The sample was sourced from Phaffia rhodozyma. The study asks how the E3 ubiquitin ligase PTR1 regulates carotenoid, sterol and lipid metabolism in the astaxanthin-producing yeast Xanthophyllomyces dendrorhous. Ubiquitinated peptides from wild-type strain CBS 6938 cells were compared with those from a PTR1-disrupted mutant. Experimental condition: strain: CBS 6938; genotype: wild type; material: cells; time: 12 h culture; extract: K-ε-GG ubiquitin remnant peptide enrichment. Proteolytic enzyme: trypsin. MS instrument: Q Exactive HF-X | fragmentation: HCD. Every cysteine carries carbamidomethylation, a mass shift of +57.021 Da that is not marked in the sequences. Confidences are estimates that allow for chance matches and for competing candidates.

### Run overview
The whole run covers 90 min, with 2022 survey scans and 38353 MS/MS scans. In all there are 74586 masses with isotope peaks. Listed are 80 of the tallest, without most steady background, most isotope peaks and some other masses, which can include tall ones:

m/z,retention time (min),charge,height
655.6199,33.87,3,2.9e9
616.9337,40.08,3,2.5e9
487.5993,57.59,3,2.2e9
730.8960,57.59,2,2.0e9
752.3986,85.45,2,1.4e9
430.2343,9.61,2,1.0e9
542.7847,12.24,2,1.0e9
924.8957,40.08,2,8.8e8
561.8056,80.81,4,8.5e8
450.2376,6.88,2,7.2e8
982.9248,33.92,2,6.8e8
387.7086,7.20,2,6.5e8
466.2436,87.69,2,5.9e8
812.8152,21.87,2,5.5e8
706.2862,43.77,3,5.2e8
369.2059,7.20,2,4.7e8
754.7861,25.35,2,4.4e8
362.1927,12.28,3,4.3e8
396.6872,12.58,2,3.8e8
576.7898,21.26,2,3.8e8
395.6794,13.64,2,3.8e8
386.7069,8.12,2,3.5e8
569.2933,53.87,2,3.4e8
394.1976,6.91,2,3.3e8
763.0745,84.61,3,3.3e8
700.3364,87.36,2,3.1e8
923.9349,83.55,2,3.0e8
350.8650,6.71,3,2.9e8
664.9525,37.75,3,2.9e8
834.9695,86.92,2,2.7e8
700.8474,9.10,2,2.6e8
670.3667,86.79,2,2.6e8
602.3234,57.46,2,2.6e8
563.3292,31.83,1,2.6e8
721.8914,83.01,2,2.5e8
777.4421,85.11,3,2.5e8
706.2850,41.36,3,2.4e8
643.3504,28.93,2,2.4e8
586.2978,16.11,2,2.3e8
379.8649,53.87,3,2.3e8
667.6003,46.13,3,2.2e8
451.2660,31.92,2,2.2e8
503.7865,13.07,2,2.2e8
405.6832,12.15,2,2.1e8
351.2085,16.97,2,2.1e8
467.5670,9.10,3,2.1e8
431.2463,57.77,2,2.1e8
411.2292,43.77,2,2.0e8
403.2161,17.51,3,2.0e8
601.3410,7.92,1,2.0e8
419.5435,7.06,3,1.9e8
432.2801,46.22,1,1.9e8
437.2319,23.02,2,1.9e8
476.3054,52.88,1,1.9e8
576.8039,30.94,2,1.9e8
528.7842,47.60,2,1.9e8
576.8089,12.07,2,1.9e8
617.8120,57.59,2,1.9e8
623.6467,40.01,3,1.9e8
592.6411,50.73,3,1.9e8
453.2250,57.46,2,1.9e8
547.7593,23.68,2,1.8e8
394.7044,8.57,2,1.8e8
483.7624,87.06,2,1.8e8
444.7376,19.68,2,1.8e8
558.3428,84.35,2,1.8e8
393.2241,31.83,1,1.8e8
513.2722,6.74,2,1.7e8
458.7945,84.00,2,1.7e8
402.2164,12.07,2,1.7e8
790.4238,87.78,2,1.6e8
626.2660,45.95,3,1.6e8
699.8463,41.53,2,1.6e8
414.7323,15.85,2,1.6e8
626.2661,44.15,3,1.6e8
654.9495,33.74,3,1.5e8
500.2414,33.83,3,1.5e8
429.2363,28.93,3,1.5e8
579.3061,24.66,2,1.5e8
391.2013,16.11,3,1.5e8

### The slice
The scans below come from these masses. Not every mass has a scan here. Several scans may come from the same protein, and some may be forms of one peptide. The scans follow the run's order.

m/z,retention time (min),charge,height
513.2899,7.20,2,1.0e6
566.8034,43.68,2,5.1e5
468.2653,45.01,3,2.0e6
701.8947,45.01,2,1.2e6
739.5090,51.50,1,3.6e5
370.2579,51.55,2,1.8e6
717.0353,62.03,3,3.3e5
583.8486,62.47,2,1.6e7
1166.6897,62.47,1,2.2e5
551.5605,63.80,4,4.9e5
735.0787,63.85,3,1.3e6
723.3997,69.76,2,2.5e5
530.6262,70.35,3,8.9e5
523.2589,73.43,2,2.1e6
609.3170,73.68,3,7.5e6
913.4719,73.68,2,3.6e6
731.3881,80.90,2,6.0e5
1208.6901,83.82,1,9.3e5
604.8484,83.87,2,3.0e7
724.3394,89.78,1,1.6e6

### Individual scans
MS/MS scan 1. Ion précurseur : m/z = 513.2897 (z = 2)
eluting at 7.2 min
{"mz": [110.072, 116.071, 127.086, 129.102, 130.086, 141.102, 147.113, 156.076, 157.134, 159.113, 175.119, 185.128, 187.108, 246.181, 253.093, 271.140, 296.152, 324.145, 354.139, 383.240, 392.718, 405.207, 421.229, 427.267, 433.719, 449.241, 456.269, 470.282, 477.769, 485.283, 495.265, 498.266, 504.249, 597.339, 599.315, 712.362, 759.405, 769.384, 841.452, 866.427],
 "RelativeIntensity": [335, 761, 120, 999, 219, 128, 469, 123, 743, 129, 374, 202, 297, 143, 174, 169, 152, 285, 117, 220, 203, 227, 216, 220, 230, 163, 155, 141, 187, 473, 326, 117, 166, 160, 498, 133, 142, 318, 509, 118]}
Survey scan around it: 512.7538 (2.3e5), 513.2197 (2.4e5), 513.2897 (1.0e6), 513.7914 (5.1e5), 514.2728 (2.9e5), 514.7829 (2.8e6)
ID: ALK[+114.0429]TDHVK
Confidence: almost certain, 99%
From: ATP-dependent RNA helicase eIF4A (A0A0F7SUW9, Phaffia rhodozyma)
Peak assignments:
y1-H2O 129.102
a2 157.134
y6 841.452
y5 599.315
y1 147.113
imm. H 110.072
y3 383.240
b3 427.267
y1-NH3 130.086
y6^2 421.229
b2 185.128
y7^2 477.769
y2 246.181
internal TDH 354.139
y4 498.266

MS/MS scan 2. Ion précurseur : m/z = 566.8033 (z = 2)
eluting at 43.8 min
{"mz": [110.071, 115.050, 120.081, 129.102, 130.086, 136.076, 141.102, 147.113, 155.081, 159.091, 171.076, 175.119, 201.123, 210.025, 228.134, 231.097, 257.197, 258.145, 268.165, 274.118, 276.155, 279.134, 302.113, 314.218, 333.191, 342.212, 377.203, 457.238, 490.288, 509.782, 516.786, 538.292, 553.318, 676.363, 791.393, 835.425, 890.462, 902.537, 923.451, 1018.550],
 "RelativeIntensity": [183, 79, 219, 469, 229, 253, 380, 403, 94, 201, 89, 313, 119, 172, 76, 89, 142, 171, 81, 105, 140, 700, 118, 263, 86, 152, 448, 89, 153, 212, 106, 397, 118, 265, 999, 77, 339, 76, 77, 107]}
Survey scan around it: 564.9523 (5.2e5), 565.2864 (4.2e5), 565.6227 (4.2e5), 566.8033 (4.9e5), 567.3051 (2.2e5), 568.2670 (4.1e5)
ID: K[+114.0429]VDWLTEK
Confidence: almost certain, 99%
From: ATP-dependent RNA helicase eIF4A (A0A0F7SUW9, Phaffia rhodozyma)
Peak assignments:
y6 791.393
y1-H2O 129.102
y3 377.203
y1 147.113
y7 890.462
y5 676.363
a2 314.218
y1-NH3 130.086
imm. W 159.091
y2-H2O 258.145
y4 490.288
b2 342.212
y2 276.155
internal DW 302.113
internal DW-CO 274.118
b3 457.238
internal TE 231.097

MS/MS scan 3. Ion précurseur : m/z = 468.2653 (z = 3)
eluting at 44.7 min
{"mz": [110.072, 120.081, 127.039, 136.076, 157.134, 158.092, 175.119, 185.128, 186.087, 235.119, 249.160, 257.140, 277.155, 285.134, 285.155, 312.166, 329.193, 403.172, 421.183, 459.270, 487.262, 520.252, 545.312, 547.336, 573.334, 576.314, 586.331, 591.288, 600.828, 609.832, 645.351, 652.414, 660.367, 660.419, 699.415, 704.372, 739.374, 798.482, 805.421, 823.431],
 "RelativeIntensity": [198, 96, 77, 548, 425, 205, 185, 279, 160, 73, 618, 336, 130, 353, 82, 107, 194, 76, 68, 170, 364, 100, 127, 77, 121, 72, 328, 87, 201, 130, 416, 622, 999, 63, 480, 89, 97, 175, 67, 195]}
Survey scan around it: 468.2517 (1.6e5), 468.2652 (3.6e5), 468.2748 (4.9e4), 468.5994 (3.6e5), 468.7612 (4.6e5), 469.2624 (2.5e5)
ID: LAEGPHVIVGTPGR
Confidence: almost certain, 99%
From: ATP-dependent RNA helicase eIF4A (A0A0F7SUW9, Phaffia rhodozyma)
Peak assignments:
y7 699.415
a2 157.134
y13^2 645.351
y5 487.262
y6 586.331
b2 185.128
y1-NH3 158.092
y12-H2O^2 600.828
imm. H 110.072
y3 329.193
y1 175.119
y8 798.482
y9-H2O^2 459.270
y12^2 609.832
y11^2 545.312
y3-NH3 312.166
b7 704.372
y6-NH3^2 285.155
internal PH 235.119
internal EGPH 421.183

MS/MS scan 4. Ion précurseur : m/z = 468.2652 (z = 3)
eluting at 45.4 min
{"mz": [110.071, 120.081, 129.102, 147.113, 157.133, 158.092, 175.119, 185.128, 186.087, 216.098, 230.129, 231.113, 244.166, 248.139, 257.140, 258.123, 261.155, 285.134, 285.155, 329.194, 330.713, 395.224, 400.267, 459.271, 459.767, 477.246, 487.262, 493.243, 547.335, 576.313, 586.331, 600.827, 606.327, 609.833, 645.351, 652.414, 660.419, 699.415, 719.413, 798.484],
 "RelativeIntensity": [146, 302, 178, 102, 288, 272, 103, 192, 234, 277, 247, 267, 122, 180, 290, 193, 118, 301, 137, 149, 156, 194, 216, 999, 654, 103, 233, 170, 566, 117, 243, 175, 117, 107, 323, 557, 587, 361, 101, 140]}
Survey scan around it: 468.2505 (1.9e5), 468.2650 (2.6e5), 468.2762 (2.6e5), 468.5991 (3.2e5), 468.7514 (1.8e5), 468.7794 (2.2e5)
The same precursor as scan 3. Shared peaks include scan 3's y1, y3, y5, y6, y7, y8, y12^2 and y13^2.
ID: LAEGPHVIVGTPGR
Confidence: almost certain, 99%
From: ATP-dependent RNA helicase eIF4A (A0A0F7SUW9, Phaffia rhodozyma)
Peak assignments:
y9-H2O^2 459.271
y7 699.415
y13^2 645.351
a2 157.133
y1-NH3 158.092
y6 586.331
y5 487.262
b2 185.128
y12-H2O^2 600.827
y3 329.194
imm. H 110.071
y8 798.484
y6-NH3^2 285.155
y12^2 609.833
y1 175.119

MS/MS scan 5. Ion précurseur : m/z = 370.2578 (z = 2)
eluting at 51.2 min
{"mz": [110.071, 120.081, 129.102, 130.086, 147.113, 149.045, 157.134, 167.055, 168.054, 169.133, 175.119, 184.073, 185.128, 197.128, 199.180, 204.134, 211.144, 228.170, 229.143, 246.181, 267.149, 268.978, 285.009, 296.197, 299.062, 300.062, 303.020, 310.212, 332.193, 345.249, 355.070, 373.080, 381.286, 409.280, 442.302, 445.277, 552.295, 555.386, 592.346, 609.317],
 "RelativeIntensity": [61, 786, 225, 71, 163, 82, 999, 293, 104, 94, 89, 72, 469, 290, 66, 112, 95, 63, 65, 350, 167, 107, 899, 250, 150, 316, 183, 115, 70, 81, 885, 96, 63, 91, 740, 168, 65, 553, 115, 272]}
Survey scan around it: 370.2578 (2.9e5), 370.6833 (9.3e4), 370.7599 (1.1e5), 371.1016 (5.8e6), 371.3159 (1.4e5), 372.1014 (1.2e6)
ID: AIIPVVK
Confidence: almost certain, 99%
From: ATP-dependent RNA helicase eIF4A (A0A0F7SUW9, Phaffia rhodozyma)
Peak assignments:
a2 157.134
y4 442.302
y5 555.386
b2 185.128
y2 246.181
internal PVV 296.197
y1-H2O 129.102
y1 147.113
internal IPV 310.212
internal IPVV 409.280
y3 345.249
y1-NH3 130.086
y2-H2O 228.170

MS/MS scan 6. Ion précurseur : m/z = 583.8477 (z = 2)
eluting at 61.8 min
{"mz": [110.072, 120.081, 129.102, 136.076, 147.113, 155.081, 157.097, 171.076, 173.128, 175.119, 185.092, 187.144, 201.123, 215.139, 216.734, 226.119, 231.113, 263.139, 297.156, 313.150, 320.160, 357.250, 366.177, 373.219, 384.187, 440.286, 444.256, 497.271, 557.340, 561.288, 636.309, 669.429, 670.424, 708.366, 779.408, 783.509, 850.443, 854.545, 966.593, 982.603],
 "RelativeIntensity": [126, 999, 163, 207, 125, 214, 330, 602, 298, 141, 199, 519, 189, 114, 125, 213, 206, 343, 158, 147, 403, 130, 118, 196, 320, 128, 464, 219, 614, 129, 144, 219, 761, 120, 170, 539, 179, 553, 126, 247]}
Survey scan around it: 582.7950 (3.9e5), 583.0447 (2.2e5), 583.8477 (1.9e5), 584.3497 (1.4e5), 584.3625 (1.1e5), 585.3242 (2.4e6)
ID: SPQALILAPTR
Confidence: almost certain, 99%
From: ATP-dependent RNA helicase eIF4A (A0A0F7SUW9, Phaffia rhodozyma)
Peak assignments:
y6 670.424
y5 557.340
y8 854.545
y7 783.509
y4 444.256
a2 157.097
b4 384.187
y9 982.603
b5 497.271
internal PQ 226.119
b2 185.092
y3 373.219
internal PQA 297.156
b3 313.150
y1 175.119
b4-H2O 366.177

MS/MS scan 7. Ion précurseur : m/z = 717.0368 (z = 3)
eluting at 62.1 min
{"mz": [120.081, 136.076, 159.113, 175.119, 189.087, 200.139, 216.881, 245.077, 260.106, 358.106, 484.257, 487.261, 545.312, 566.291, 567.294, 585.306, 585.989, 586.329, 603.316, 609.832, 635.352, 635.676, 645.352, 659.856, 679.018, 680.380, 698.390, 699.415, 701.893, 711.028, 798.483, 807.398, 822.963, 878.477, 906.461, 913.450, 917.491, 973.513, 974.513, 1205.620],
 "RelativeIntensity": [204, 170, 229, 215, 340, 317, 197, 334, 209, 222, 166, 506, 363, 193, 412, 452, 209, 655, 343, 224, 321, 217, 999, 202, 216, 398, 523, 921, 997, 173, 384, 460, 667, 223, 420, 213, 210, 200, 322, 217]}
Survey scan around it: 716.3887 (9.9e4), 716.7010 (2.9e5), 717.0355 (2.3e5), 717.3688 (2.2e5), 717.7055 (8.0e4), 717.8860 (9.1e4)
ID: EDMQK[+114.0429]LAEGPHVIVGTPGR as its M+1 isotope
Confidence: almost certain, 99%
From: ATP-dependent RNA helicase eIF4A (A0A0F7SUW9, Phaffia rhodozyma)
Peak assignments:
y13^2 645.352
y14^2 701.893
y7 699.415
y15^2 822.963
y6 586.329
y5 487.261
y8 798.483
y11^2 545.312
b2 245.077
y12^2 609.832
y16-NH3^2 878.477
b3-H2O 358.106
y1 175.119
internal MQ 260.106
prec-NH3^3 711.028

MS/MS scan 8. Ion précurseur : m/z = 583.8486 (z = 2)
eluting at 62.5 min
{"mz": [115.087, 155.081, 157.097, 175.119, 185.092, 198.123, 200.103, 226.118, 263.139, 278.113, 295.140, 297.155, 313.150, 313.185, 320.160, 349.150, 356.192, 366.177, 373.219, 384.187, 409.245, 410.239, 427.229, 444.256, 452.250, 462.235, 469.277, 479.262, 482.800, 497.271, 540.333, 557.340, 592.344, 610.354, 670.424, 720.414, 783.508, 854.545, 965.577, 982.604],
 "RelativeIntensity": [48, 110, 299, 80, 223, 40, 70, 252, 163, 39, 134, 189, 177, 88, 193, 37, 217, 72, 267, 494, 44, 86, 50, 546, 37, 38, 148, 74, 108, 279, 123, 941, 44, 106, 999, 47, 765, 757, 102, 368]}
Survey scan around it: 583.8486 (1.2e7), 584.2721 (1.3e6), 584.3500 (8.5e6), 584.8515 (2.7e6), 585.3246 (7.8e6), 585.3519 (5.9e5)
Same precursor as scan 6. Shared peaks include that scan's y1, y3, y4, y5, y6, y7, y8 and y9.
ID: SPQALILAPTR
Confidence: almost certain, 99%
From: ATP-dependent RNA helicase eIF4A (A0A0F7SUW9, Phaffia rhodozyma)
Peak assignments:
y6 670.424
y5 557.340
y7 783.508
y8 854.545
y4 444.256
b4 384.187
y9 982.604
a2 157.097
b5 497.271
y3 373.219
internal PQ 226.118
b2 185.092
y3-NH3 356.192
internal PQA 297.155
b3 313.150
a5 469.277
b3-H2O 295.140
y10^2 540.333
y9-H2O^2 482.800
b6 610.354
y9-NH3 965.577
internal QAL 313.185
internal PQAL 410.239
y1 175.119
b5-H2O 479.262
b4-H2O 366.177
internal QA 200.103
y4-NH3 427.229
b6-H2O 592.344
internal PQ-CO 198.123

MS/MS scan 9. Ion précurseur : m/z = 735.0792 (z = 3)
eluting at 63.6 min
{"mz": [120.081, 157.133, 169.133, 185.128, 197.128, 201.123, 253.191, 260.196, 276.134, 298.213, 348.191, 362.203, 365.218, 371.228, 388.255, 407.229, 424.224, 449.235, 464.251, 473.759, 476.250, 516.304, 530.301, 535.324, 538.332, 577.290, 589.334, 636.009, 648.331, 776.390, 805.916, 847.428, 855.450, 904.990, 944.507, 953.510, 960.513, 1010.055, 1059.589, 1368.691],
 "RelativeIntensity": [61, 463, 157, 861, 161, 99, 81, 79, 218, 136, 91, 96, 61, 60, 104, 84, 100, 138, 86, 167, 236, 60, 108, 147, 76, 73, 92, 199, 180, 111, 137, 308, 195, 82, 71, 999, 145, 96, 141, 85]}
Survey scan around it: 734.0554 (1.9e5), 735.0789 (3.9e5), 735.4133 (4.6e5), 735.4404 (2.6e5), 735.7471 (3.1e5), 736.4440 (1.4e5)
ID: AIIPVVK[+114.0429]GHDVIAQAQSGTGK
Confidence: almost certain, 99%
From: ATP-dependent RNA helicase eIF4A (A0A0F7SUW9, Phaffia rhodozyma)
Peak assignments:
y18^2 953.510
b2 185.128
a2 157.133
y9 847.428
y18^3 636.009
y16^2 855.450
y7 648.331
internal PV 197.128
internal PV-CO 169.133
y10 960.513
y11 1059.589
y5 449.235
y15^2 805.916
b3 298.213
y8 776.390
y11^2 530.301
y4 362.203
y19^2 1010.055
y14 1368.691
y17^2 904.990
internal PVVK[+114.0429] 538.332
y6 577.290
y18-H2O^2 944.507

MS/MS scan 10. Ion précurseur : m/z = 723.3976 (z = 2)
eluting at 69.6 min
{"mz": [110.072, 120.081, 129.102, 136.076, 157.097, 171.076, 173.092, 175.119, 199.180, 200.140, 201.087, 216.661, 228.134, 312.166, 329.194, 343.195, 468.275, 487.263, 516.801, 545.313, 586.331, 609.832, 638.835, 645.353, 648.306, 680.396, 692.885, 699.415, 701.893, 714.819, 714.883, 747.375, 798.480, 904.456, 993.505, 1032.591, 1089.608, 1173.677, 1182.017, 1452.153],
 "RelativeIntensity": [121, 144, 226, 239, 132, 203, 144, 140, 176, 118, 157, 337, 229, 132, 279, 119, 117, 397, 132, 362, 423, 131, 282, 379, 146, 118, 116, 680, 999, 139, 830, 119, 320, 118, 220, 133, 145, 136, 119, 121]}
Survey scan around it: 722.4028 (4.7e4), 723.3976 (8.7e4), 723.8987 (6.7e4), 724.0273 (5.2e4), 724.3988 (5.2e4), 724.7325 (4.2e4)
Compared with scan 3, this peptide measures about 43.01 Da heavier. The peaks in common include that scan's y3, y5, y6, y7, y8, y11^2, y12^2 and y13^2. Shifted by that mass: scan 3's b2 to 228.134, b7 to 747.375.
ID: [+43.0058]-LAEGPHVIVGTPGR
Confidence: highly likely, 85%
From: ATP-dependent RNA helicase eIF4A (A0A0F7SUW9, Phaffia rhodozyma)
Peak assignments:
prec-NH3^2 714.883
y7 699.415
y6 586.331
y5 487.263
y13^2 645.353
y11^2 545.313
y8 798.480
y3 329.194
b2 228.134
a1 129.102
internal AE 201.087
b6 648.306
y11 1089.608
internal AE-CO 173.092
y1 175.119
y10 1032.591
b1 157.097
y3-NH3 312.166
y10^2 516.801
y12^2 609.832
imm. H 110.072
b7 747.375
a2 200.140
y9^2 468.275

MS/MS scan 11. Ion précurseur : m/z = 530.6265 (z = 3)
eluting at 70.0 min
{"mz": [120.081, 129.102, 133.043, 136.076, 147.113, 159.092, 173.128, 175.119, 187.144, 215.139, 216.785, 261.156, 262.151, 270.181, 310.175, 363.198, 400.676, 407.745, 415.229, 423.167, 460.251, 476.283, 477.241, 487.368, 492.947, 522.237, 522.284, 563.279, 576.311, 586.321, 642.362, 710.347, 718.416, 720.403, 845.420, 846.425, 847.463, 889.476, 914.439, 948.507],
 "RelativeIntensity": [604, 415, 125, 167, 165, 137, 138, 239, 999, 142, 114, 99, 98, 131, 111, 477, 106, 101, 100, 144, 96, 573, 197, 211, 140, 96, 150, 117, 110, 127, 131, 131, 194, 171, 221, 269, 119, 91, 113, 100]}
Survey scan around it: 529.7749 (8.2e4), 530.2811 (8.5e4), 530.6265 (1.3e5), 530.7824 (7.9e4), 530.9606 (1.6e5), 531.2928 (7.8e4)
ID: KVDWLTEK[+114.0429]LTSR
Confidence: almost certain, 99%
From: ATP-dependent RNA helicase eIF4A (A0A0F7SUW9, Phaffia rhodozyma)
Peak assignments:
y4 476.283
y3 363.198
y1 175.119
y5 718.416
imm. W 159.092
b5 642.362
internal LTEK[+114.0429] 586.321
y6 847.463
y7 948.507
y6-H2O^2 415.229
y2 262.151

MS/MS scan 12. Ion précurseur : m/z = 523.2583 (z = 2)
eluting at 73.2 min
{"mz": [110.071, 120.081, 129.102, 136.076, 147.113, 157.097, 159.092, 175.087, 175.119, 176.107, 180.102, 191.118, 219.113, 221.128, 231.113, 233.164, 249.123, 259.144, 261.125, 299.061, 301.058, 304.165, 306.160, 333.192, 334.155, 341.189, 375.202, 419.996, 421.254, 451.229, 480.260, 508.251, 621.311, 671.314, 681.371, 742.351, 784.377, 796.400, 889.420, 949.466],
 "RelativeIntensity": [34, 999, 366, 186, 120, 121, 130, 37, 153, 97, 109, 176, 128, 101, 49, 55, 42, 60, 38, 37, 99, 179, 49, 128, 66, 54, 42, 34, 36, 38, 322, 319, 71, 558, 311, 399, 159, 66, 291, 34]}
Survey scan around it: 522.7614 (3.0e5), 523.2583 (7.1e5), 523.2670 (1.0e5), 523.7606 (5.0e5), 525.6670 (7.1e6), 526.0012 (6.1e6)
ID: GVFAYGFER
Confidence: almost certain, 99%
From: ATP-dependent RNA helicase eIF4A (A0A0F7SUW9, Phaffia rhodozyma)
Peak assignments:
imm. F 120.081
y5 671.314
b7 742.351
a2 129.102
y4 508.251
y7 889.420
imm. Y 136.076
b3 304.165
internal FA-CO 191.118
y1 175.119
internal FA 219.113
b2 157.097
b4 375.202
y3 451.229

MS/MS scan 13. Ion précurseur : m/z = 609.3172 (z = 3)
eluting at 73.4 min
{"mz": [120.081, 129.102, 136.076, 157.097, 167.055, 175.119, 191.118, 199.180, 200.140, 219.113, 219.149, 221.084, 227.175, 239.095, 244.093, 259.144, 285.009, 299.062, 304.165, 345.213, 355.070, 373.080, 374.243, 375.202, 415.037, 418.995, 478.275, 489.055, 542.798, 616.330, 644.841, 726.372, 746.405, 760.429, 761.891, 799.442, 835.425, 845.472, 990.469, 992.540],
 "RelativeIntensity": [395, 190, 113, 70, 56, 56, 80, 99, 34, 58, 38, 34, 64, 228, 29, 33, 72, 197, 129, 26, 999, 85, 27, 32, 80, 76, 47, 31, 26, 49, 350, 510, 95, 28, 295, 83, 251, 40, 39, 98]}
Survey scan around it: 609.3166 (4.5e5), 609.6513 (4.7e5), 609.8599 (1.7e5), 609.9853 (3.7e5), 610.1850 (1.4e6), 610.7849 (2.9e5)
Against scan 12, the neutral mass is about 780.43 Da heavier. Recurring here: that scan's b2, b3, b4 and y1.
ID: GVFAYGFERPSAIQQR
Confidence: almost certain, 99%
From: ATP-dependent RNA helicase eIF4A (A0A0F7SUW9, Phaffia rhodozyma)
Peak assignments:
y12^2 726.372
imm. F 120.081
y11^2 644.841
y13^2 761.891
y14^2 835.425
a2 129.102
b3 304.165
imm. Y 136.076
y7 799.442
internal FA-CO 191.118
b2 157.097
internal FA 219.113
y1 175.119
y10^2 616.330
y8^2 478.275
b4 375.202
y9^2 542.798

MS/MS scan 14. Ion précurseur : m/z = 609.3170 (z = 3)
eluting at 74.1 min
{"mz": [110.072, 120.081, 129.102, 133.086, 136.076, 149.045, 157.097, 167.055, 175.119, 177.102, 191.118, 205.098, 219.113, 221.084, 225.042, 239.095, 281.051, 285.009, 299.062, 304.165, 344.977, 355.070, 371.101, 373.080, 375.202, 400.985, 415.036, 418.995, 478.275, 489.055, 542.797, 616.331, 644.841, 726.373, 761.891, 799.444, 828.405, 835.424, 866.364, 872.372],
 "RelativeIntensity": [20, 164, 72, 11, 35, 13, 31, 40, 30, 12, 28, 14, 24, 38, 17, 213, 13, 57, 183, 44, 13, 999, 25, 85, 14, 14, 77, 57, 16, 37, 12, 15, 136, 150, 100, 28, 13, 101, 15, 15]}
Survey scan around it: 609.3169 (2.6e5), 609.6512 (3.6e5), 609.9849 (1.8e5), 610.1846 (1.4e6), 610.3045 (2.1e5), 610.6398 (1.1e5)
The same precursor as scan 13. Recurring here: that scan's y7, y8^2, y9^2, y10^2, y11^2, y12^2, y13^2 and y14^2.
ID: GVFAYGFERPSAIQQR
Confidence: almost certain, 99%
From: ATP-dependent RNA helicase eIF4A (A0A0F7SUW9, Phaffia rhodozyma)
Peak assignments:
imm. F 120.081
y12^2 726.373
y11^2 644.841
y14^2 835.424
y13^2 761.891
a2 129.102
b3 304.165
imm. Y 136.076
b2 157.097
y1 175.119
y7 799.444
y8^2 478.275
y10^2 616.331
b4 375.202
y9^2 542.797

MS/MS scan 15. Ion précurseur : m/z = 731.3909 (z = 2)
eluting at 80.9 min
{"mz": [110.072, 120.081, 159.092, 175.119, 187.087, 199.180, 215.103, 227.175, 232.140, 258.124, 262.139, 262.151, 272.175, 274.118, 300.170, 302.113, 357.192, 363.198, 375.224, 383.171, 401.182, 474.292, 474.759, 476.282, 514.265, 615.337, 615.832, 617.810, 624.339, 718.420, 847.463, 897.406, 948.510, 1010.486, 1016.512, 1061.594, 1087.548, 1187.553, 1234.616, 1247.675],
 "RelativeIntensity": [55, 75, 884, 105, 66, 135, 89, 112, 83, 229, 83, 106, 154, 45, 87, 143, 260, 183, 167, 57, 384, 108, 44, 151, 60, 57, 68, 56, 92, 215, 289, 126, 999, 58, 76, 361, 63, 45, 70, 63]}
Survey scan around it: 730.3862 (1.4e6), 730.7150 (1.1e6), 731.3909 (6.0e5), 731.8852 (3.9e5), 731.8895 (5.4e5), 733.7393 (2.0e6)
Compared with scan 11, this peptide measures about 128.09 Da lighter. The peaks in common include scan 11's y1, y2, y3, y4, y5, y6 and y7. Moved by the same mass: that scan's b5 to 514.265 (b4 here).
ID: VDWLTEK[+114.0429]LTSR
Confidence: almost certain, 99%
From: ATP-dependent RNA helicase eIF4A (A0A0F7SUW9, Phaffia rhodozyma)
Peak assignments:
y7 948.510
imm. W 159.092
b3 401.182
y8 1061.594
y6 847.463
y5 718.420
y3 363.198
internal WL-CO 272.175
y4 476.282
internal DW 302.113
y2 262.151
y1 175.119
y9^2 624.339
b2 215.103
internal WL 300.170
y9-NH3^2 615.832
y9 1247.675
b4 514.265
y9-H2O^2 615.337
b3-H2O 383.171
internal DW-CO 274.118
y7^2 474.759

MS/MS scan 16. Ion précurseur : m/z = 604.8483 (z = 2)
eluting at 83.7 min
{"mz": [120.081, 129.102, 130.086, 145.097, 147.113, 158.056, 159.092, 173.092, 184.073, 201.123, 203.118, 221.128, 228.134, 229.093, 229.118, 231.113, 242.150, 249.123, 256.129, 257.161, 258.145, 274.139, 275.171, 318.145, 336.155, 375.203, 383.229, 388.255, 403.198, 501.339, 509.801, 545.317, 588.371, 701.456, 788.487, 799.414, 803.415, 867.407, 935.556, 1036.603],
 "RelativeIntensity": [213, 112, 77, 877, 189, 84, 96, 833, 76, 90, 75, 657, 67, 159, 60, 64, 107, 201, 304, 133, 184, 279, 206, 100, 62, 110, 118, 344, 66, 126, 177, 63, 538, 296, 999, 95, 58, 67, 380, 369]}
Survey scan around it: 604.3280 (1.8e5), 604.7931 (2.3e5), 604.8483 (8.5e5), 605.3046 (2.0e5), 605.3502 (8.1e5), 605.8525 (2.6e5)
ID: TATFSISILQK
Confidence: almost certain, 99%
From: ATP-dependent RNA helicase eIF4A (A0A0F7SUW9, Phaffia rhodozyma)
Peak assignments:
y7 788.487
a2 145.097
b2 173.092
internal TF-CO 221.128
y5 588.371
y8 935.556
y9 1036.603
y3 388.255
b3-H2O 256.129
y6 701.456
b3 274.139
imm. F 120.081
y2 275.171
internal TF 249.123
y1 147.113
y2-NH3 258.145
y9-H2O^2 509.801
y2-H2O 257.161
y4 501.339
y1-H2O 129.102
internal LQ 242.150
internal TFS-H2O 318.145
internal SI 201.123
y1-NH3 130.086
b4-H2O 403.198
internal TF-H2O 231.113
y10-H2O^2 545.317
internal TFS 336.155

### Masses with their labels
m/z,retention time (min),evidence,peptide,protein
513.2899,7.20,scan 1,ALK[+114.0429]TDHVK,ATP-dependent RNA helicase eIF4A (A0A0F7SUW9)
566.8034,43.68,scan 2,K[+114.0429]VDWLTEK,ATP-dependent RNA helicase eIF4A (A0A0F7SUW9)
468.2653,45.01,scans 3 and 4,LAEGPHVIVGTPGR,ATP-dependent RNA helicase eIF4A (A0A0F7SUW9)
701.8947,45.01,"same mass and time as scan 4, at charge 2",LAEGPHVIVGTPGR,ATP-dependent RNA helicase eIF4A (A0A0F7SUW9)
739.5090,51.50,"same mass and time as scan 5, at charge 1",AIIPVVK,ATP-dependent RNA helicase eIF4A (A0A0F7SUW9)
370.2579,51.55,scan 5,AIIPVVK,ATP-dependent RNA helicase eIF4A (A0A0F7SUW9)
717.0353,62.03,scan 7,EDMQK[+114.0429]LAEGPHVIVGTPGR as its M+1 isotope,ATP-dependent RNA helicase eIF4A (A0A0F7SUW9)
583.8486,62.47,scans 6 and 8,SPQALILAPTR,ATP-dependent RNA helicase eIF4A (A0A0F7SUW9)
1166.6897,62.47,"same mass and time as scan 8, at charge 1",SPQALILAPTR,ATP-dependent RNA helicase eIF4A (A0A0F7SUW9)
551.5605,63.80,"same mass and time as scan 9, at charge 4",AIIPVVK[+114.0429]GHDVIAQAQSGTGK,ATP-dependent RNA helicase eIF4A (A0A0F7SUW9)
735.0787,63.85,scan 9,AIIPVVK[+114.0429]GHDVIAQAQSGTGK,ATP-dependent RNA helicase eIF4A (A0A0F7SUW9)
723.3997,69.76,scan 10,[+43.0058]-LAEGPHVIVGTPGR,ATP-dependent RNA helicase eIF4A (A0A0F7SUW9)
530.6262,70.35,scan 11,KVDWLTEK[+114.0429]LTSR,ATP-dependent RNA helicase eIF4A (A0A0F7SUW9)
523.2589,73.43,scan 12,GVFAYGFER,ATP-dependent RNA helicase eIF4A (A0A0F7SUW9)
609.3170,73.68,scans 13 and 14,GVFAYGFERPSAIQQR,ATP-dependent RNA helicase eIF4A (A0A0F7SUW9)
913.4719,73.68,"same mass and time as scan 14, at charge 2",GVFAYGFERPSAIQQR,ATP-dependent RNA helicase eIF4A (A0A0F7SUW9)
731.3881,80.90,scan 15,VDWLTEK[+114.0429]LTSR,ATP-dependent RNA helicase eIF4A (A0A0F7SUW9)
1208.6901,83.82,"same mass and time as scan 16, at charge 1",TATFSISILQK,ATP-dependent RNA helicase eIF4A (A0A0F7SUW9)
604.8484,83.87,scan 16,TATFSISILQK,ATP-dependent RNA helicase eIF4A (A0A0F7SUW9)
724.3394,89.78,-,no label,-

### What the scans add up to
- Scans 1, 2, 3, 4, 5, 6, 7, 8, 9, 10, 11, 12, 13, 14, 15 and 16: 12 peptides of ATP-dependent RNA helicase eIF4A (A0A0F7SUW9, Phaffia rhodozyma). These scans cover residues 36-83, 90-100, 132-150, 159-166 and 273-284 of its 395 residues.